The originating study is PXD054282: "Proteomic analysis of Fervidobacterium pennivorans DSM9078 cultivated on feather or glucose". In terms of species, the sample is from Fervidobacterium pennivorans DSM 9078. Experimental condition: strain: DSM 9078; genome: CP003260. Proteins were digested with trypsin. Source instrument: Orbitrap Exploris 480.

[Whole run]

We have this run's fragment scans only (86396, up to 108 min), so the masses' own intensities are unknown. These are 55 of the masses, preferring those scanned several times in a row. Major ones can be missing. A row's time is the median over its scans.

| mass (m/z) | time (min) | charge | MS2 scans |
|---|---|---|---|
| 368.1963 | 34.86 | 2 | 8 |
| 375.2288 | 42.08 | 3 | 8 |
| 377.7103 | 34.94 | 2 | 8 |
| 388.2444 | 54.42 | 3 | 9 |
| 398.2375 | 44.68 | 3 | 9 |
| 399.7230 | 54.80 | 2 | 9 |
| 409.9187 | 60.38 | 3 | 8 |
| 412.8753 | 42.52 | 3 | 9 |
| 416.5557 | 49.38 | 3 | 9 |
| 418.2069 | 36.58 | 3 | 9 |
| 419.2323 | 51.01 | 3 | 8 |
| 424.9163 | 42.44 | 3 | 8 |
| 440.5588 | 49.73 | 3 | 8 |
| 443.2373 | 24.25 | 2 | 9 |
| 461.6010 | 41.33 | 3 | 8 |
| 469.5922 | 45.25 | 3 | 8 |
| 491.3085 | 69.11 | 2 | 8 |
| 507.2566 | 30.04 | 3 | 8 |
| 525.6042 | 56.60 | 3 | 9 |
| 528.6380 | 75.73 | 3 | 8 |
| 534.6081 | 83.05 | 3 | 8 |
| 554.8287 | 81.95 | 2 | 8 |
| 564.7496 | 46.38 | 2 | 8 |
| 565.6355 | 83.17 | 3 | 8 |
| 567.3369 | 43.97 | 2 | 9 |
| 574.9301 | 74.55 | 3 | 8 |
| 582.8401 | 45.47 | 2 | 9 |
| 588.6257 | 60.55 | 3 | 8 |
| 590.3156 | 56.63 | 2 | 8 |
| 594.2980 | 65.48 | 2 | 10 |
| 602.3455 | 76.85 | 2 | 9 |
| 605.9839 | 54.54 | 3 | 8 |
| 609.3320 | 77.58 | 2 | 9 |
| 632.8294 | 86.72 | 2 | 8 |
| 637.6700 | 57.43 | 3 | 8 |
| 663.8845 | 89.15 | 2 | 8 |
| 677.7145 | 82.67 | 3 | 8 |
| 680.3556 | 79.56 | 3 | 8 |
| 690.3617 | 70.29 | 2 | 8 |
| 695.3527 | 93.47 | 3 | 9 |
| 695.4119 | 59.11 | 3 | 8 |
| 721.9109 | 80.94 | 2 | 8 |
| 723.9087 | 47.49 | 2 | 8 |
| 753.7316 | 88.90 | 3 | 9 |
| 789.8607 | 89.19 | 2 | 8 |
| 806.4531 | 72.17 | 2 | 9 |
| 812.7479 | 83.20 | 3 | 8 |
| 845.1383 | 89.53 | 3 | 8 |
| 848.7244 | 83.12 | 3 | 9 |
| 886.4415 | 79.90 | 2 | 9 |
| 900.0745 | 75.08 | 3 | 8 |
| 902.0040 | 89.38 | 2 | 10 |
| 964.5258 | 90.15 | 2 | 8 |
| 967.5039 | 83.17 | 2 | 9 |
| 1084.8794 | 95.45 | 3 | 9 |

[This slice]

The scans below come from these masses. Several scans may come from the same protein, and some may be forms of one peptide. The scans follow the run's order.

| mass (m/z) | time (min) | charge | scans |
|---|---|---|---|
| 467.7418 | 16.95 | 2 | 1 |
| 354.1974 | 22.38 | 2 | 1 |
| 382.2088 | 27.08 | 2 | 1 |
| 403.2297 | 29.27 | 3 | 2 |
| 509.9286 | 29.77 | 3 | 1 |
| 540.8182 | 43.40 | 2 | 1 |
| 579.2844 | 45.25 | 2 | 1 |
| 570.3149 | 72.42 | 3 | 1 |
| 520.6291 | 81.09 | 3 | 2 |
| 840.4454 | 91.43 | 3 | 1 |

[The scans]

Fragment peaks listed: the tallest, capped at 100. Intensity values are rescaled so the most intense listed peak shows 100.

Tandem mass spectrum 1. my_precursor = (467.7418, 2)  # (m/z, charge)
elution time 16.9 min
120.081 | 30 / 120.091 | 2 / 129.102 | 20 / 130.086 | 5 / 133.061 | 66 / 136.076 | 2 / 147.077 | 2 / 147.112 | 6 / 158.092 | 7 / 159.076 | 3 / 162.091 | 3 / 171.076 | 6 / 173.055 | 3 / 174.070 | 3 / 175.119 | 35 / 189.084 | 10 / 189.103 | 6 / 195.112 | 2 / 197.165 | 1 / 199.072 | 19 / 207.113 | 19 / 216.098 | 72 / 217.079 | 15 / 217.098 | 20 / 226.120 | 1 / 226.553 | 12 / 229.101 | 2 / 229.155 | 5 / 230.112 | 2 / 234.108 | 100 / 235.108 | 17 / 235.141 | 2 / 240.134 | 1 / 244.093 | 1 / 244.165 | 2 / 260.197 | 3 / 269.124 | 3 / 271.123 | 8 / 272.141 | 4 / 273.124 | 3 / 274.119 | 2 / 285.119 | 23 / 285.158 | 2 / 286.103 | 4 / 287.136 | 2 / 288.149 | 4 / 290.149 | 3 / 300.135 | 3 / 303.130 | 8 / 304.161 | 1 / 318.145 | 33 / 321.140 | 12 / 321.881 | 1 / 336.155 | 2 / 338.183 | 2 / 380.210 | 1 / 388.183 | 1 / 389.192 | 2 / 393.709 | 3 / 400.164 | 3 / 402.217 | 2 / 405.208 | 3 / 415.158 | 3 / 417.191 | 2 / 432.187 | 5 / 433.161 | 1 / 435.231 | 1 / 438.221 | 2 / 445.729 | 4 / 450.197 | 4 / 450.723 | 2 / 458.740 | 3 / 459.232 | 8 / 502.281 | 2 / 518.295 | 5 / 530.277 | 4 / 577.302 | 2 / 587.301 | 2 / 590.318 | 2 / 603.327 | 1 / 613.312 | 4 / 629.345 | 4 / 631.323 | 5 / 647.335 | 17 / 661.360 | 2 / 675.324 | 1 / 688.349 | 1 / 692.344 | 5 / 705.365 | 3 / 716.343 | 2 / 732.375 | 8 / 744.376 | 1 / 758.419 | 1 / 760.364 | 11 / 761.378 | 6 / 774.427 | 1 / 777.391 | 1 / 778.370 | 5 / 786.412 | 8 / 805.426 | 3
What each peak is: 158.092: y1-NH3, 175.119: y1, 271.123: b2-NH3, 287.136: y2-NH3, 288.149: b2, 304.161: y2, 388.183: y3-NH3, 389.192: a3, 393.709: y6-NH3^2, 400.164: b3-NH3, 402.217: y6^2, 405.208: y3, 417.191: b3, 458.740: p-H2O^2, 459.232: p-NH3^2, 502.281: a4, 518.295: y4, 530.277: b4, 603.327: a5, 613.312: b5-H2O, 631.323: b5, 647.335: y5, 732.375: a6, 760.364: b6, 786.412: y6-NH3
Likeliest peptide: MRELTER, 99%
Protein: LexA repressor (lexA, H9UC63)

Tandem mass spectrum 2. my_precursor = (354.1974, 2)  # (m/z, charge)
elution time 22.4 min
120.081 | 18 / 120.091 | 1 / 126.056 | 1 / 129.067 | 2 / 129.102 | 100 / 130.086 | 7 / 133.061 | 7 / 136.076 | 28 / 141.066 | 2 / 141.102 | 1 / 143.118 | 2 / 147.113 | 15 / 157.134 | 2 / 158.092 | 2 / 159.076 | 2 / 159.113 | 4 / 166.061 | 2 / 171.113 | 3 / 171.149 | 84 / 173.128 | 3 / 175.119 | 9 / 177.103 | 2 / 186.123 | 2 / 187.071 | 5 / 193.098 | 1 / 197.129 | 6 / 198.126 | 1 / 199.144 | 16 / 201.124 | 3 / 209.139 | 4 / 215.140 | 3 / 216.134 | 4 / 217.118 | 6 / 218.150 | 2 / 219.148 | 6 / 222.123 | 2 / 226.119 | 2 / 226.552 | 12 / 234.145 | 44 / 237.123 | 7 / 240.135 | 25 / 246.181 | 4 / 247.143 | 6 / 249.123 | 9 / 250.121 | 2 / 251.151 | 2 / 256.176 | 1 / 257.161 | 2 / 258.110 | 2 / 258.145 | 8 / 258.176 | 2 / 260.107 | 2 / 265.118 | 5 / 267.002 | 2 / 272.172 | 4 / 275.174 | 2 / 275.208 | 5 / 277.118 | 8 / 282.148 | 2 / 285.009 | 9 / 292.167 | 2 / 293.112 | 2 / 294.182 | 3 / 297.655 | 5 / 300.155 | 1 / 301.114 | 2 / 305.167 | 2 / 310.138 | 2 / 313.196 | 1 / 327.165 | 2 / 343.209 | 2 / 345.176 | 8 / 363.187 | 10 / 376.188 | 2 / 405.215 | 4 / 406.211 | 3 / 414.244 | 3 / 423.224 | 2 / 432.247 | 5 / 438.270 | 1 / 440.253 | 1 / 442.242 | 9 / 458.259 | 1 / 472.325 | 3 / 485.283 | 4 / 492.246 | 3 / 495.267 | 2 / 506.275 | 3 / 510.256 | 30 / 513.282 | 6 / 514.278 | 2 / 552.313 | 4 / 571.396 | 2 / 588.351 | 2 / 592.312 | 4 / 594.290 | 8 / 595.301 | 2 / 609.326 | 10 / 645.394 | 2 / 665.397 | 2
What each peak is: nothing assigned
Likeliest peptide: unidentified

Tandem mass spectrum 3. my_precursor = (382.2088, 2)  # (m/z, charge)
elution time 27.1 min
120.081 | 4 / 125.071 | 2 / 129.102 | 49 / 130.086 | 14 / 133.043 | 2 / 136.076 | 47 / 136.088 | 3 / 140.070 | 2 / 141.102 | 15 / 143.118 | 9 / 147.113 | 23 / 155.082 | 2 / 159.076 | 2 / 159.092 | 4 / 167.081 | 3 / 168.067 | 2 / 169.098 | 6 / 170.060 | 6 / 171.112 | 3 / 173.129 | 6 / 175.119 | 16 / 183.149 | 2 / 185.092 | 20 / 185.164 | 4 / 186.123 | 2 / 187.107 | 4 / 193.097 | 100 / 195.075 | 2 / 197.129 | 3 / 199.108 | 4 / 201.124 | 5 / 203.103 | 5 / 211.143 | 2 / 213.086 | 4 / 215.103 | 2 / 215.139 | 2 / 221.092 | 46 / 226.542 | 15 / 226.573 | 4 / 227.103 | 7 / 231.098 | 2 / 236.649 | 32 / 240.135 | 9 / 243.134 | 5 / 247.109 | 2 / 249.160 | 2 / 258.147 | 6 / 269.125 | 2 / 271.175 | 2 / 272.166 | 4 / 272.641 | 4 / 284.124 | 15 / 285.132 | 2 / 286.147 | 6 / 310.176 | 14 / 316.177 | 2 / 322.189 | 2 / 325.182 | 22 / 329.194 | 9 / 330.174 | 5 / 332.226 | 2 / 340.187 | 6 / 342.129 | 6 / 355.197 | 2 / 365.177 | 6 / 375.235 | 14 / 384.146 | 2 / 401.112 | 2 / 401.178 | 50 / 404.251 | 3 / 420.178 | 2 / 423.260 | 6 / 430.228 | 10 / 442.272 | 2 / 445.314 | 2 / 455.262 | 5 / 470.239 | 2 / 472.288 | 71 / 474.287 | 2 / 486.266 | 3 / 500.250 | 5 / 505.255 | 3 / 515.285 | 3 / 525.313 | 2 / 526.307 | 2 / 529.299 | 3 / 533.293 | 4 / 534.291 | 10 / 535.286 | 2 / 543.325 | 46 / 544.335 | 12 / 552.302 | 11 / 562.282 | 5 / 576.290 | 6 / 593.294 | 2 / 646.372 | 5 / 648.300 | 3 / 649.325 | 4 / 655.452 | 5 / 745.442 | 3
What each peak is: 136.076: Imm-Y, 141.102: int(AP-CO), 167.081: int(PS-H2O), 169.098: int(AP), 173.129: int(SI-CO), 175.119: y1, 185.092: int(PS), 193.097: a2, 201.124: int(SI), 221.092: b2, 236.649: y4^2, 271.175: y2-NH3, 272.166: y5^2, 375.235: y3, 455.262: y4-NH3, 472.288: y4, 525.313: y5-H2O, 543.325: y5
Likeliest peptide: GYAPSIR, 40%; or other, 60%
Protein: LexA repressor (lexA, H9UC63), if the peptide is right

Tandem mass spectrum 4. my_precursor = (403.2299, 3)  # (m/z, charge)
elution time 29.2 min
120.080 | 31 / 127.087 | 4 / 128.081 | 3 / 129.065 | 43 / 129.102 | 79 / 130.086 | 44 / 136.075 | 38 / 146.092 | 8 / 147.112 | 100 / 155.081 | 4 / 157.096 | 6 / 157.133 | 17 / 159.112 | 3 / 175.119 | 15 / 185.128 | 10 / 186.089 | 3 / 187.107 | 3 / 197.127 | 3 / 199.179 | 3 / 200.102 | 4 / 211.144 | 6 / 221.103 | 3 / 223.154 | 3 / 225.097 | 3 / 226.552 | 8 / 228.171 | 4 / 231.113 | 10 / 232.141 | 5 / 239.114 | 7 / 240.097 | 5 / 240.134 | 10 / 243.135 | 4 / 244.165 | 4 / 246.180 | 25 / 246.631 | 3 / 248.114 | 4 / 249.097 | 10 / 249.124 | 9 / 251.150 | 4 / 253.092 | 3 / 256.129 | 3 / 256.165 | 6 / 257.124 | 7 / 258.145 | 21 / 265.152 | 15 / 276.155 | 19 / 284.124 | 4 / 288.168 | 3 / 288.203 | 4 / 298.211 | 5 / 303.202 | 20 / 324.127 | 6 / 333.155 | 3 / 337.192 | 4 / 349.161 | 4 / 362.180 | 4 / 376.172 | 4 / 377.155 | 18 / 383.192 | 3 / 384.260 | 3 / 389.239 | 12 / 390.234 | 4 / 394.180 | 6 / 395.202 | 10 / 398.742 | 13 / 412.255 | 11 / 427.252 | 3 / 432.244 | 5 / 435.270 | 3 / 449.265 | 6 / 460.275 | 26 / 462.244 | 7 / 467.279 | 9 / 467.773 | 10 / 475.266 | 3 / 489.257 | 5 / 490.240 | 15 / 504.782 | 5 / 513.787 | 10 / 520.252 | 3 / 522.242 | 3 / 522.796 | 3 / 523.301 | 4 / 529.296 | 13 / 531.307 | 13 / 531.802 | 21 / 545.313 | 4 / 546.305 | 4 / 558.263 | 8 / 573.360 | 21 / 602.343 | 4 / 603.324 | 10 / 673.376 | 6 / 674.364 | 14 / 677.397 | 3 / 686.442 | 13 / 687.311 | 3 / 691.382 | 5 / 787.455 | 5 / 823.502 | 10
What each peak is: 129.065: b2, 129.102: y1-H2O, 130.086: y1-NH3, 147.112: y1, 239.114: b3-H2O, 240.097: b3-NH3, 257.124: b3, 258.145: y2-H2O, 276.155: y2, 298.211: int(IIA), 389.239: y3, 394.180: int(QQH), 412.255: y7^2, 427.252: int(IALE), 435.270: int(HIIA), 460.275: y4, 467.279: y8-H2O^2, 467.773: y8-NH3^2, 522.242: b5, 531.307: y9-H2O^2, 531.802: y9-NH3^2, 573.360: y5, 686.442: y6, 823.502: y7
Likeliest peptide: GAQQHIIALEK, 50%; or GAQQHLIALEK, 50%
Protein: LexA repressor (lexA, H9UC63)

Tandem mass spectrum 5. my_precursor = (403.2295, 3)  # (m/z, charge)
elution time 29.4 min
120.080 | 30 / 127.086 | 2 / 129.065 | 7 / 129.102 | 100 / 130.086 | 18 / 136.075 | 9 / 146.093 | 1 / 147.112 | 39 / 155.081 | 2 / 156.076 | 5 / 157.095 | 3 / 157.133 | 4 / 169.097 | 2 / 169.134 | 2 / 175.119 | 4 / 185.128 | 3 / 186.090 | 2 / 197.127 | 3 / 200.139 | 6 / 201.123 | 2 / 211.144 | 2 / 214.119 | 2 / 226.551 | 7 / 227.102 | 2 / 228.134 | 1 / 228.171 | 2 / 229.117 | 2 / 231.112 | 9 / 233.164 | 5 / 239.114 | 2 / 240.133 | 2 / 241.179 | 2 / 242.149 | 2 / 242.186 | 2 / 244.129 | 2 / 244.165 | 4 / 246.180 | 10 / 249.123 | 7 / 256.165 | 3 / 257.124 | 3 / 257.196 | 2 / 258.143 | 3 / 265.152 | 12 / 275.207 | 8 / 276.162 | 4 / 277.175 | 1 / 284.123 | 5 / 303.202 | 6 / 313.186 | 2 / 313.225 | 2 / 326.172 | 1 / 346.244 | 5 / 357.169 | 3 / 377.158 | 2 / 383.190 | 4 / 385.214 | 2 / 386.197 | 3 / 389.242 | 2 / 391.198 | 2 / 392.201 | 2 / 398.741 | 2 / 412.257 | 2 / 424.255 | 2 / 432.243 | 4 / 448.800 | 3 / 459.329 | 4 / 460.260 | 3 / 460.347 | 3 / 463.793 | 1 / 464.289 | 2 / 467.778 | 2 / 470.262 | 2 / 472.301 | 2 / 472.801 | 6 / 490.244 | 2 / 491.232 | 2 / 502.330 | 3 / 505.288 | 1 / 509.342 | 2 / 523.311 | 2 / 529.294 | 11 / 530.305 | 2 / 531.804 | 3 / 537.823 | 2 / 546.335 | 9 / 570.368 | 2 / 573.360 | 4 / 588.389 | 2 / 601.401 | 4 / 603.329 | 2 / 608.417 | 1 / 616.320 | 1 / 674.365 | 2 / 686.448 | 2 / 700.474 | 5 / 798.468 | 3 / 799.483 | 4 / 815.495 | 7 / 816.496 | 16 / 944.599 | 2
What each peak is: 129.065: b2, 129.102: y1-H2O, 130.086: y1-NH3, 147.112: y1, 239.114: b3-H2O, 257.124: b3, 258.143: y2-H2O, 389.242: y3, 412.257: y7^2, 467.778: y8-NH3^2, 531.804: y9-NH3^2, 573.360: y5, 686.448: y6
Likeliest peptide: GAQQHIIALEK, 50%; or GAQQHLIALEK, 50%
Protein: LexA repressor (lexA, H9UC63)
Apparently also in the isolation window: IFKDLQLAKK, charge 3, m/z 401.92; its peaks: 275.207: y2, 346.244: y3, 459.329: y4, 700.474: y6, 815.495: y7

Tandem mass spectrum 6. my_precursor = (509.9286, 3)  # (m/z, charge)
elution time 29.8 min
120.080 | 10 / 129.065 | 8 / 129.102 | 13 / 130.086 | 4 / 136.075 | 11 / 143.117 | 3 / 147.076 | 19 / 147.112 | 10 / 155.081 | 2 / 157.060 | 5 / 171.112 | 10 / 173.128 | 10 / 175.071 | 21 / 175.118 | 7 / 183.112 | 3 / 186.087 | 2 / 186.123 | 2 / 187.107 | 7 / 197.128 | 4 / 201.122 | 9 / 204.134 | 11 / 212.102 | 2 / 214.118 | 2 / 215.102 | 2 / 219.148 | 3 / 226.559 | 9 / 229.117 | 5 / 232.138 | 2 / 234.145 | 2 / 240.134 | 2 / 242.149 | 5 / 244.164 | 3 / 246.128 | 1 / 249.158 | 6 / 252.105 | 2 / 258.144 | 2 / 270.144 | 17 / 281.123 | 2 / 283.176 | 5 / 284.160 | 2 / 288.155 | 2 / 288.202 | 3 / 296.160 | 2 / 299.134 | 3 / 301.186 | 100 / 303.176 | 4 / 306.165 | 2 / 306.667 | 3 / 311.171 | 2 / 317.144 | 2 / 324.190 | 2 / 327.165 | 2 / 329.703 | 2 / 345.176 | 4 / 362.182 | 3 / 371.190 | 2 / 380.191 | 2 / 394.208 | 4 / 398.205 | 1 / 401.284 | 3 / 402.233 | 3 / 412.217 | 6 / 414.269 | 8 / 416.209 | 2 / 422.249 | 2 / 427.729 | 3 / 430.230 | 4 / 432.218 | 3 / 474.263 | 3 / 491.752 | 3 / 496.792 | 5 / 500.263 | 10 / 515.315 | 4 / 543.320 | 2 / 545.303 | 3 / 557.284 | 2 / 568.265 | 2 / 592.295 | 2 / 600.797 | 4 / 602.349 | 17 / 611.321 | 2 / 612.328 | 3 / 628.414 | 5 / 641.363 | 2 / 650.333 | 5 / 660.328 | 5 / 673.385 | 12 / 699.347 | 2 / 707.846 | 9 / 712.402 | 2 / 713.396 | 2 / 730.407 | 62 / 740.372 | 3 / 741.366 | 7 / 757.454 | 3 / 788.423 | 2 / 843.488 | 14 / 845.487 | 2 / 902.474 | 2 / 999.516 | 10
What each peak is: 175.118: y1, 201.122: a2, 229.117: b2, 303.176: y2, 432.218: y3, 491.752: y8-NH3^2, 500.263: y8^2, 545.303: y4, 557.284: y9^2, 600.797: y10^2, 650.333: y11^2, 660.328: y5, 707.846: y12^2, 788.423: y6, 902.474: y7, 999.516: y8
Likeliest peptide: IDVSNPNKDIEQR, 90%
Protein: Glycosyl transferase possibly involved in lipopolysaccharide synthesis (Ferpe_0102, H9U9S1)
Apparently also in the isolation window: SSLGASTLPGK, charge 2, m/z 509.28; its peaks: 147.112: y1, 175.071: b2, 204.134: y2, 288.155: b3, 301.186: y3, 345.176: b4, 414.269: y4, 416.209: b5, 515.315: y5, 602.349: y6, 673.385: y7, 730.407: y8, 843.488: y9

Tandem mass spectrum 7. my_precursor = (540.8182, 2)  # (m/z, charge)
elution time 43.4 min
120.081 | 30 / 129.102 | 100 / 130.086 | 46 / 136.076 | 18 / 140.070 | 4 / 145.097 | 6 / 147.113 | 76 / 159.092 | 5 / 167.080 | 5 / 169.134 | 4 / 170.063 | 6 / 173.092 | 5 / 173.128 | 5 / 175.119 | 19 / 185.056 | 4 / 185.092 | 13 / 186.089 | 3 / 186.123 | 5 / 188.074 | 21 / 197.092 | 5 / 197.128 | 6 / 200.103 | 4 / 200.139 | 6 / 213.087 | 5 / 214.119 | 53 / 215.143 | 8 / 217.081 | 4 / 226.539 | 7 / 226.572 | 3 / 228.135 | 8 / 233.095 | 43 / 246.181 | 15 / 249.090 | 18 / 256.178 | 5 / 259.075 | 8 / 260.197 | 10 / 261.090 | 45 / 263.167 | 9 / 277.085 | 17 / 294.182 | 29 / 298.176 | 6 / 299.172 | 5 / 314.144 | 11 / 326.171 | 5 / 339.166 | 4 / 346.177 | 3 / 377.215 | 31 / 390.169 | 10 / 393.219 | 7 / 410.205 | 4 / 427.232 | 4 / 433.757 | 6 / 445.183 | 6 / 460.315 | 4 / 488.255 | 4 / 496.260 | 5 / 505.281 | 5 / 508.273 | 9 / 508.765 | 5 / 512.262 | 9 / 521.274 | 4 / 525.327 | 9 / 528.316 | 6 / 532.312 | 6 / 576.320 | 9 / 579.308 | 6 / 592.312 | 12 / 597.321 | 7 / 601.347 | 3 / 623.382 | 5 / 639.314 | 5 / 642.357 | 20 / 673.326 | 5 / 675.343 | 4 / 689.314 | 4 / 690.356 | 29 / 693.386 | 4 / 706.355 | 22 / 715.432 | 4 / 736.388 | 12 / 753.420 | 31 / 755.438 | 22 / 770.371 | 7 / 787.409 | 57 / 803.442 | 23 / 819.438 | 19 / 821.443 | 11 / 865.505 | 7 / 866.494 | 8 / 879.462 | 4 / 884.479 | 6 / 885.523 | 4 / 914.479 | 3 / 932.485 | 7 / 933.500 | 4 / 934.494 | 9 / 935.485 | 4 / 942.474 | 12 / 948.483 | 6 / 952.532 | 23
What each peak is: 129.102: y1-H2O, 130.086: y1-NH3, 136.076: Imm-Y, 147.113: y1, 260.197: y2, 460.315: y4, 532.312: p-NH3^2, 623.382: y5, 690.356: b6-H2O, 803.442: b7-H2O, 821.443: b7, 865.505: y7, 952.532: y8
Likeliest peptide: KSEIYSILK, 85%; or other, 15%
Protein: Glycosyl transferase possibly involved in lipopolysaccharide synthesis (Ferpe_0102, H9U9S1)
Apparently also in the isolation window: MEINAQM[+15.9949]VK, charge 2, m/z 540.26; its peaks: 246.181: y2, 261.090: b2, 393.219: y3, 521.274: y4, 592.312: y5, 706.355: y6, 819.438: y7, 948.483: y8

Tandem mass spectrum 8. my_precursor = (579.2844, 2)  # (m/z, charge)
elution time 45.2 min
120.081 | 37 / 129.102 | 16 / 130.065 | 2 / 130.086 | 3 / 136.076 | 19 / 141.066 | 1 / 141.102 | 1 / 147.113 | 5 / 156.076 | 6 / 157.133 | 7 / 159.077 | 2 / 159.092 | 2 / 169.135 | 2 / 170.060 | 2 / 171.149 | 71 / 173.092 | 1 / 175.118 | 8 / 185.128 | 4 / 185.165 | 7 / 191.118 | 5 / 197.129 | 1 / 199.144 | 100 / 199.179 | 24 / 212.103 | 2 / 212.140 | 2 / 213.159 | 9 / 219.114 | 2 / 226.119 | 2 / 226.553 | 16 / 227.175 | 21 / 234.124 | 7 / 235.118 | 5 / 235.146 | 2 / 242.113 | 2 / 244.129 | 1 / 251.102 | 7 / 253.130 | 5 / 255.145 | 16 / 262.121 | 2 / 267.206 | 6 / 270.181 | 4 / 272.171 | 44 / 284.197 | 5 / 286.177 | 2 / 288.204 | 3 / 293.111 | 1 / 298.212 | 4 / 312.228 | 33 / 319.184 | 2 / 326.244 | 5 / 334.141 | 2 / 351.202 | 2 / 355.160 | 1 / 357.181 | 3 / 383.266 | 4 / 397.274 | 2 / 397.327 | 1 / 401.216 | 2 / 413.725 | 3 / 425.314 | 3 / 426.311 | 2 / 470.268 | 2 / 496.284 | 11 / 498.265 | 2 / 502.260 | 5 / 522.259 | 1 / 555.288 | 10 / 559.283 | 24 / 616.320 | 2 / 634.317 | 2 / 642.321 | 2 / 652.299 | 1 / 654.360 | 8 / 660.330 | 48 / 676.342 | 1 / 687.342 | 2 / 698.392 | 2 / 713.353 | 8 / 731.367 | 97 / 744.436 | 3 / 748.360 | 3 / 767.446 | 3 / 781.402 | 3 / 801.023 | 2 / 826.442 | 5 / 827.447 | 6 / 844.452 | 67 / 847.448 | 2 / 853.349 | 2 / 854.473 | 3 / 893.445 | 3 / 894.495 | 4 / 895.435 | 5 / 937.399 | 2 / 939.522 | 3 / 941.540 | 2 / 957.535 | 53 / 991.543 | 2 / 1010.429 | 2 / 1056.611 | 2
What each peak is: 401.216: y3, 498.265: y4, 555.288: y5, 654.360: y6, 767.446: y7, 854.473: y8, 895.435: b9-H2O
Likeliest peptide: GDMSLVGPRPE, 30%; or GDMSIVGPRPE, 30%; or other, 40%
Protein: Glycosyl transferase possibly involved in lipopolysaccharide synthesis (Ferpe_0102, H9U9S1), if the peptide is right

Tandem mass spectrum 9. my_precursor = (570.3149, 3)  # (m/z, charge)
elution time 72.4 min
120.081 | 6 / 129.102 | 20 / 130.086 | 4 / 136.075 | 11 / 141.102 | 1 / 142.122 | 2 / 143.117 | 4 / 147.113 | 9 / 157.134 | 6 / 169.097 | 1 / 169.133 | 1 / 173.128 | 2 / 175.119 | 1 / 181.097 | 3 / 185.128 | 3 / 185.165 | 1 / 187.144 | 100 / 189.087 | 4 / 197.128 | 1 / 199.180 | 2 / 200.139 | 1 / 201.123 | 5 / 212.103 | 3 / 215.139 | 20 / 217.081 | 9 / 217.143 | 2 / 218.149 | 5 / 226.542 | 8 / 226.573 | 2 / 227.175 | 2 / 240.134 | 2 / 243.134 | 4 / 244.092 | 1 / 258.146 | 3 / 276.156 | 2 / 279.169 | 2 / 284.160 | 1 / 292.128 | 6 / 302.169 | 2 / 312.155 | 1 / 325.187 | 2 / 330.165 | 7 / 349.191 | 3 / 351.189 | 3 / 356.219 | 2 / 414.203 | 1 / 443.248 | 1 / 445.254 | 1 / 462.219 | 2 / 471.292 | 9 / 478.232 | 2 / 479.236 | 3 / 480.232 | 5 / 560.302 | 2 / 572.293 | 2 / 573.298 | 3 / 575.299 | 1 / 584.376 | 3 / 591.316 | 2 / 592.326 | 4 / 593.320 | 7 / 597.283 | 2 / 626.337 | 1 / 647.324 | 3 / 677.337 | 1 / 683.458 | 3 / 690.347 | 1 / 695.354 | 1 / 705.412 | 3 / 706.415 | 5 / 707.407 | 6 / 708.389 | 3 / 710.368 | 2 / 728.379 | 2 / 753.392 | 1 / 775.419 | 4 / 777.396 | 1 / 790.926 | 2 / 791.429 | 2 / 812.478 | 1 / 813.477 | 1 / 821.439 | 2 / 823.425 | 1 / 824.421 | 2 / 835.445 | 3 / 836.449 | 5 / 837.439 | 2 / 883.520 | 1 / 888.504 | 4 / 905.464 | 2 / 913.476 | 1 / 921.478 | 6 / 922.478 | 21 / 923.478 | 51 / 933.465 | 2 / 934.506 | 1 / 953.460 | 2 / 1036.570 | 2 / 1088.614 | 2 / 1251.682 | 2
Relative to scan 7, this peptide measures about 628.30 Da heavier. Recurring here: scan 7's b7 and y1. Moved by the same mass: that scan's y2 to 888.504 (y7 here), y4 to 1088.614 (y9 here), y5 to 1251.682 (y10 here).
What each peak is: 129.102: y1-H2O, 130.086: y1-NH3, 136.075: Imm-Y, 147.113: y1, 258.146: y2-H2O, 276.156: y2, 647.324: y5, 690.347: b6-H2O, 708.389: b12-H2O^2, 775.419: y6, 790.926: y13^2, 791.429: y13^2+i, 821.439: b7, 888.504: y7, 1088.614: y9, 1251.682: y10
Likeliest peptide: KSEIYSILKEIEEK, 90%
Protein: Glycosyl transferase possibly involved in lipopolysaccharide synthesis (Ferpe_0102, H9U9S1)

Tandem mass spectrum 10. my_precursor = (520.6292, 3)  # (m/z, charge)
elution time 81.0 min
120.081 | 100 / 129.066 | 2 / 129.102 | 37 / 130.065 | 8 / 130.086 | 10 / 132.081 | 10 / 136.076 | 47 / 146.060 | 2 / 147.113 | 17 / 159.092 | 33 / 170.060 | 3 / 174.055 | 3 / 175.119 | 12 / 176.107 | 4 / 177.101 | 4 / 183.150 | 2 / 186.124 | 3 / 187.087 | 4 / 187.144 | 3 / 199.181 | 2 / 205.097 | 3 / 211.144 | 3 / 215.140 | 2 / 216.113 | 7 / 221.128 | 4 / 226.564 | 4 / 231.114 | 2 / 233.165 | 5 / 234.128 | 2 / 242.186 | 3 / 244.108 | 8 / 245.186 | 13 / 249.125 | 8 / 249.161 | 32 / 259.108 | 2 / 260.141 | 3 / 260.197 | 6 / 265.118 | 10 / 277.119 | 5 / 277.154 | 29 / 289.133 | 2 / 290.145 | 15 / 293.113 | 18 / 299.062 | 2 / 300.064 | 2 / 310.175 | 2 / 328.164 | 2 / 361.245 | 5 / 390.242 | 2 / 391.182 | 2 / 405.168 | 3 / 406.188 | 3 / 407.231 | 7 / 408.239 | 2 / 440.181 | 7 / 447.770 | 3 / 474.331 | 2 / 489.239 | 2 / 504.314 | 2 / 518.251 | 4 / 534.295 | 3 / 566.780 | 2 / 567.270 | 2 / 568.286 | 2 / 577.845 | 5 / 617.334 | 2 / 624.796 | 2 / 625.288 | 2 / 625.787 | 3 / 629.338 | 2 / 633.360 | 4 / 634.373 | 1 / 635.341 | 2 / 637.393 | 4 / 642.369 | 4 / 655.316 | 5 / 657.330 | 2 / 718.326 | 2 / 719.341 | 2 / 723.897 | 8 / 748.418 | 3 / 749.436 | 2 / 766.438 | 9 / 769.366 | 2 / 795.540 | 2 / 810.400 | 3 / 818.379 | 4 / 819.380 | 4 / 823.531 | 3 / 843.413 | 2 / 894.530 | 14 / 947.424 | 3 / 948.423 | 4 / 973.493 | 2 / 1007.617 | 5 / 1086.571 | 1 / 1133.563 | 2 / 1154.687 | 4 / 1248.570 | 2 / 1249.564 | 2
What each peak is: 120.081: Imm-F, 129.102: y1-H2O, 130.086: y1-NH3, 136.076: Imm-Y, 147.113: y1, 187.144: int(IT-CO), 215.140: int(IT), 242.186: y2-H2O, 249.125: int(EF-CO), 249.161: a2, 259.108: int(EF-H2O), 260.197: y2, 265.118: int(YE-CO), 277.119: int(EF), 277.154: b2, 293.113: int(YE), 361.245: y3, 440.181: int(YEF), 447.770: y7^2, 474.331: y4, 504.314: y8^2, 534.295: int(IKEY), 577.845: y9^2, 633.360: y10-H2O^2, 637.393: y5, 642.369: y10^2, 723.897: y11^2, 748.418: y6-H2O, 766.438: y6, 894.530: y7, 1007.617: y8, 1154.687: y9
Likeliest peptide: IYEFIKEYITIK, 99%
Protein: LexA repressor (lexA, H9UC63)

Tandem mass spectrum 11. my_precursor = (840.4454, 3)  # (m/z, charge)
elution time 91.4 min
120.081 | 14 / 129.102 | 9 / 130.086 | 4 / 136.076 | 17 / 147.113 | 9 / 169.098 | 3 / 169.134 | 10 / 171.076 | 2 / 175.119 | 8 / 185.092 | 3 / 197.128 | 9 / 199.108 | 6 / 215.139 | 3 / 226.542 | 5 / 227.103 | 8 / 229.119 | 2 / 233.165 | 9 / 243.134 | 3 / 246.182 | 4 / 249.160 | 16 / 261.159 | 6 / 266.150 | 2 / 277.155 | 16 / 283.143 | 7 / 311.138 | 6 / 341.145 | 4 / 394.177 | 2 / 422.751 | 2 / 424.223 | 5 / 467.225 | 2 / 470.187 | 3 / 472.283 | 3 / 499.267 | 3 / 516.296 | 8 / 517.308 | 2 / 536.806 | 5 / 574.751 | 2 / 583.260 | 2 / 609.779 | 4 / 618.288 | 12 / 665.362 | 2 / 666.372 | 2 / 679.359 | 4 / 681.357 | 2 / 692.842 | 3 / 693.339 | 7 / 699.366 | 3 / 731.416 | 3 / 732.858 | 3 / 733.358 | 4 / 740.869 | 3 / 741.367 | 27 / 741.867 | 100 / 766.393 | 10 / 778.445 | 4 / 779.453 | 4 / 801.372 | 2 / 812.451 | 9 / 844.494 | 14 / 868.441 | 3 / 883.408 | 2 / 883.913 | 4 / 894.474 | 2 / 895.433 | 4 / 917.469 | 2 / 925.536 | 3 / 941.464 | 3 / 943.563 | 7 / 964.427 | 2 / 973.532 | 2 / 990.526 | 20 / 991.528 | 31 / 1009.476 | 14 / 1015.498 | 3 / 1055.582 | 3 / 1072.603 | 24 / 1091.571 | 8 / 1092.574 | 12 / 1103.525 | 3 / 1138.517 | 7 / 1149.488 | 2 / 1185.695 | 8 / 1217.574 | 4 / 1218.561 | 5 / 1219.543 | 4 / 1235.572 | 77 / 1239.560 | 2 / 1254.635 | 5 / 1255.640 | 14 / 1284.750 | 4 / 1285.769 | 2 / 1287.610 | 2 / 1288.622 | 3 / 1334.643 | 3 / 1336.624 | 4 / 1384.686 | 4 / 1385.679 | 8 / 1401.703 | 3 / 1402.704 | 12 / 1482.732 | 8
What each peak is: 120.081: Imm-F, 136.076: Imm-Y, 175.119: y1, 233.165: a2, 261.159: b2, 341.145: int(PEN), 422.751: b7^2, 470.187: int(PENE), 472.283: b8^2, 499.267: y4-NH3, 516.296: y4, 536.806: b9^2, 609.779: y10-NH3^2, 618.288: y10^2, 679.359: y5, 731.416: b6, 766.393: y6, 844.494: b7, 895.433: y7, 943.563: b8, 1009.476: y8, 1055.582: b9-NH3, 1072.603: b9, 1138.517: y9, 1185.695: b10, 1235.572: y10, 1284.750: b11, 1334.643: y11
Likeliest peptide: FILKDNLVELVPENESYPIMR, 99%
Protein: LexA repressor (lexA, H9UC63)

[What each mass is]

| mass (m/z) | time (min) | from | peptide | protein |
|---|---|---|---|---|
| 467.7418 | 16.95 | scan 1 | MRELTER | lexA |
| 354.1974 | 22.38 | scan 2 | not assigned | - |
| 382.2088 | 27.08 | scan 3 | GYAPSIR (only a guess) | lexA, if the peptide is right |
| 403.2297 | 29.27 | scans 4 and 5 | GAQQHIIALEK (I or L uncertain) | lexA |
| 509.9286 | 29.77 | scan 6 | IDVSNPNKDIEQR | Glycosyl transferase possibly involved in lipopolysaccharide synthesis (H9U9S1) |
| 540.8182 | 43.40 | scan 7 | KSEIYSILK | Glycosyl transferase possibly involved in lipopolysaccharide synthesis (H9U9S1) |
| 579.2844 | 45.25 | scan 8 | GDMSLVGPRPE (only a guess) | Glycosyl transferase possibly involved in lipopolysaccharide synthesis (H9U9S1), if the peptide is right |
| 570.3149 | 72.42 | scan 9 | KSEIYSILKEIEEK | Glycosyl transferase possibly involved in lipopolysaccharide synthesis (H9U9S1) |
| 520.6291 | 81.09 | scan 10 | IYEFIKEYITIK | lexA |
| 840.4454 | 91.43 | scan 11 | FILKDNLVELVPENESYPIMR | lexA |

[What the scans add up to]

- Scans 1, 4, 5, 10 and 11: 4 peptides of LexA repressor (lexA, H9UC63). These scans cover residues 1-7, 11-22, 41-51 and 158-178 of its 198 residues. Scan 3 may belong here too.
- Scans 6, 7 and 9: 3 peptides of Glycosyl transferase possibly involved in lipopolysaccharide synthesis (Ferpe_0102, H9U9S1). These scans cover residues 120-133 and 285-297 of its 411 residues. Scan 8 may belong here too.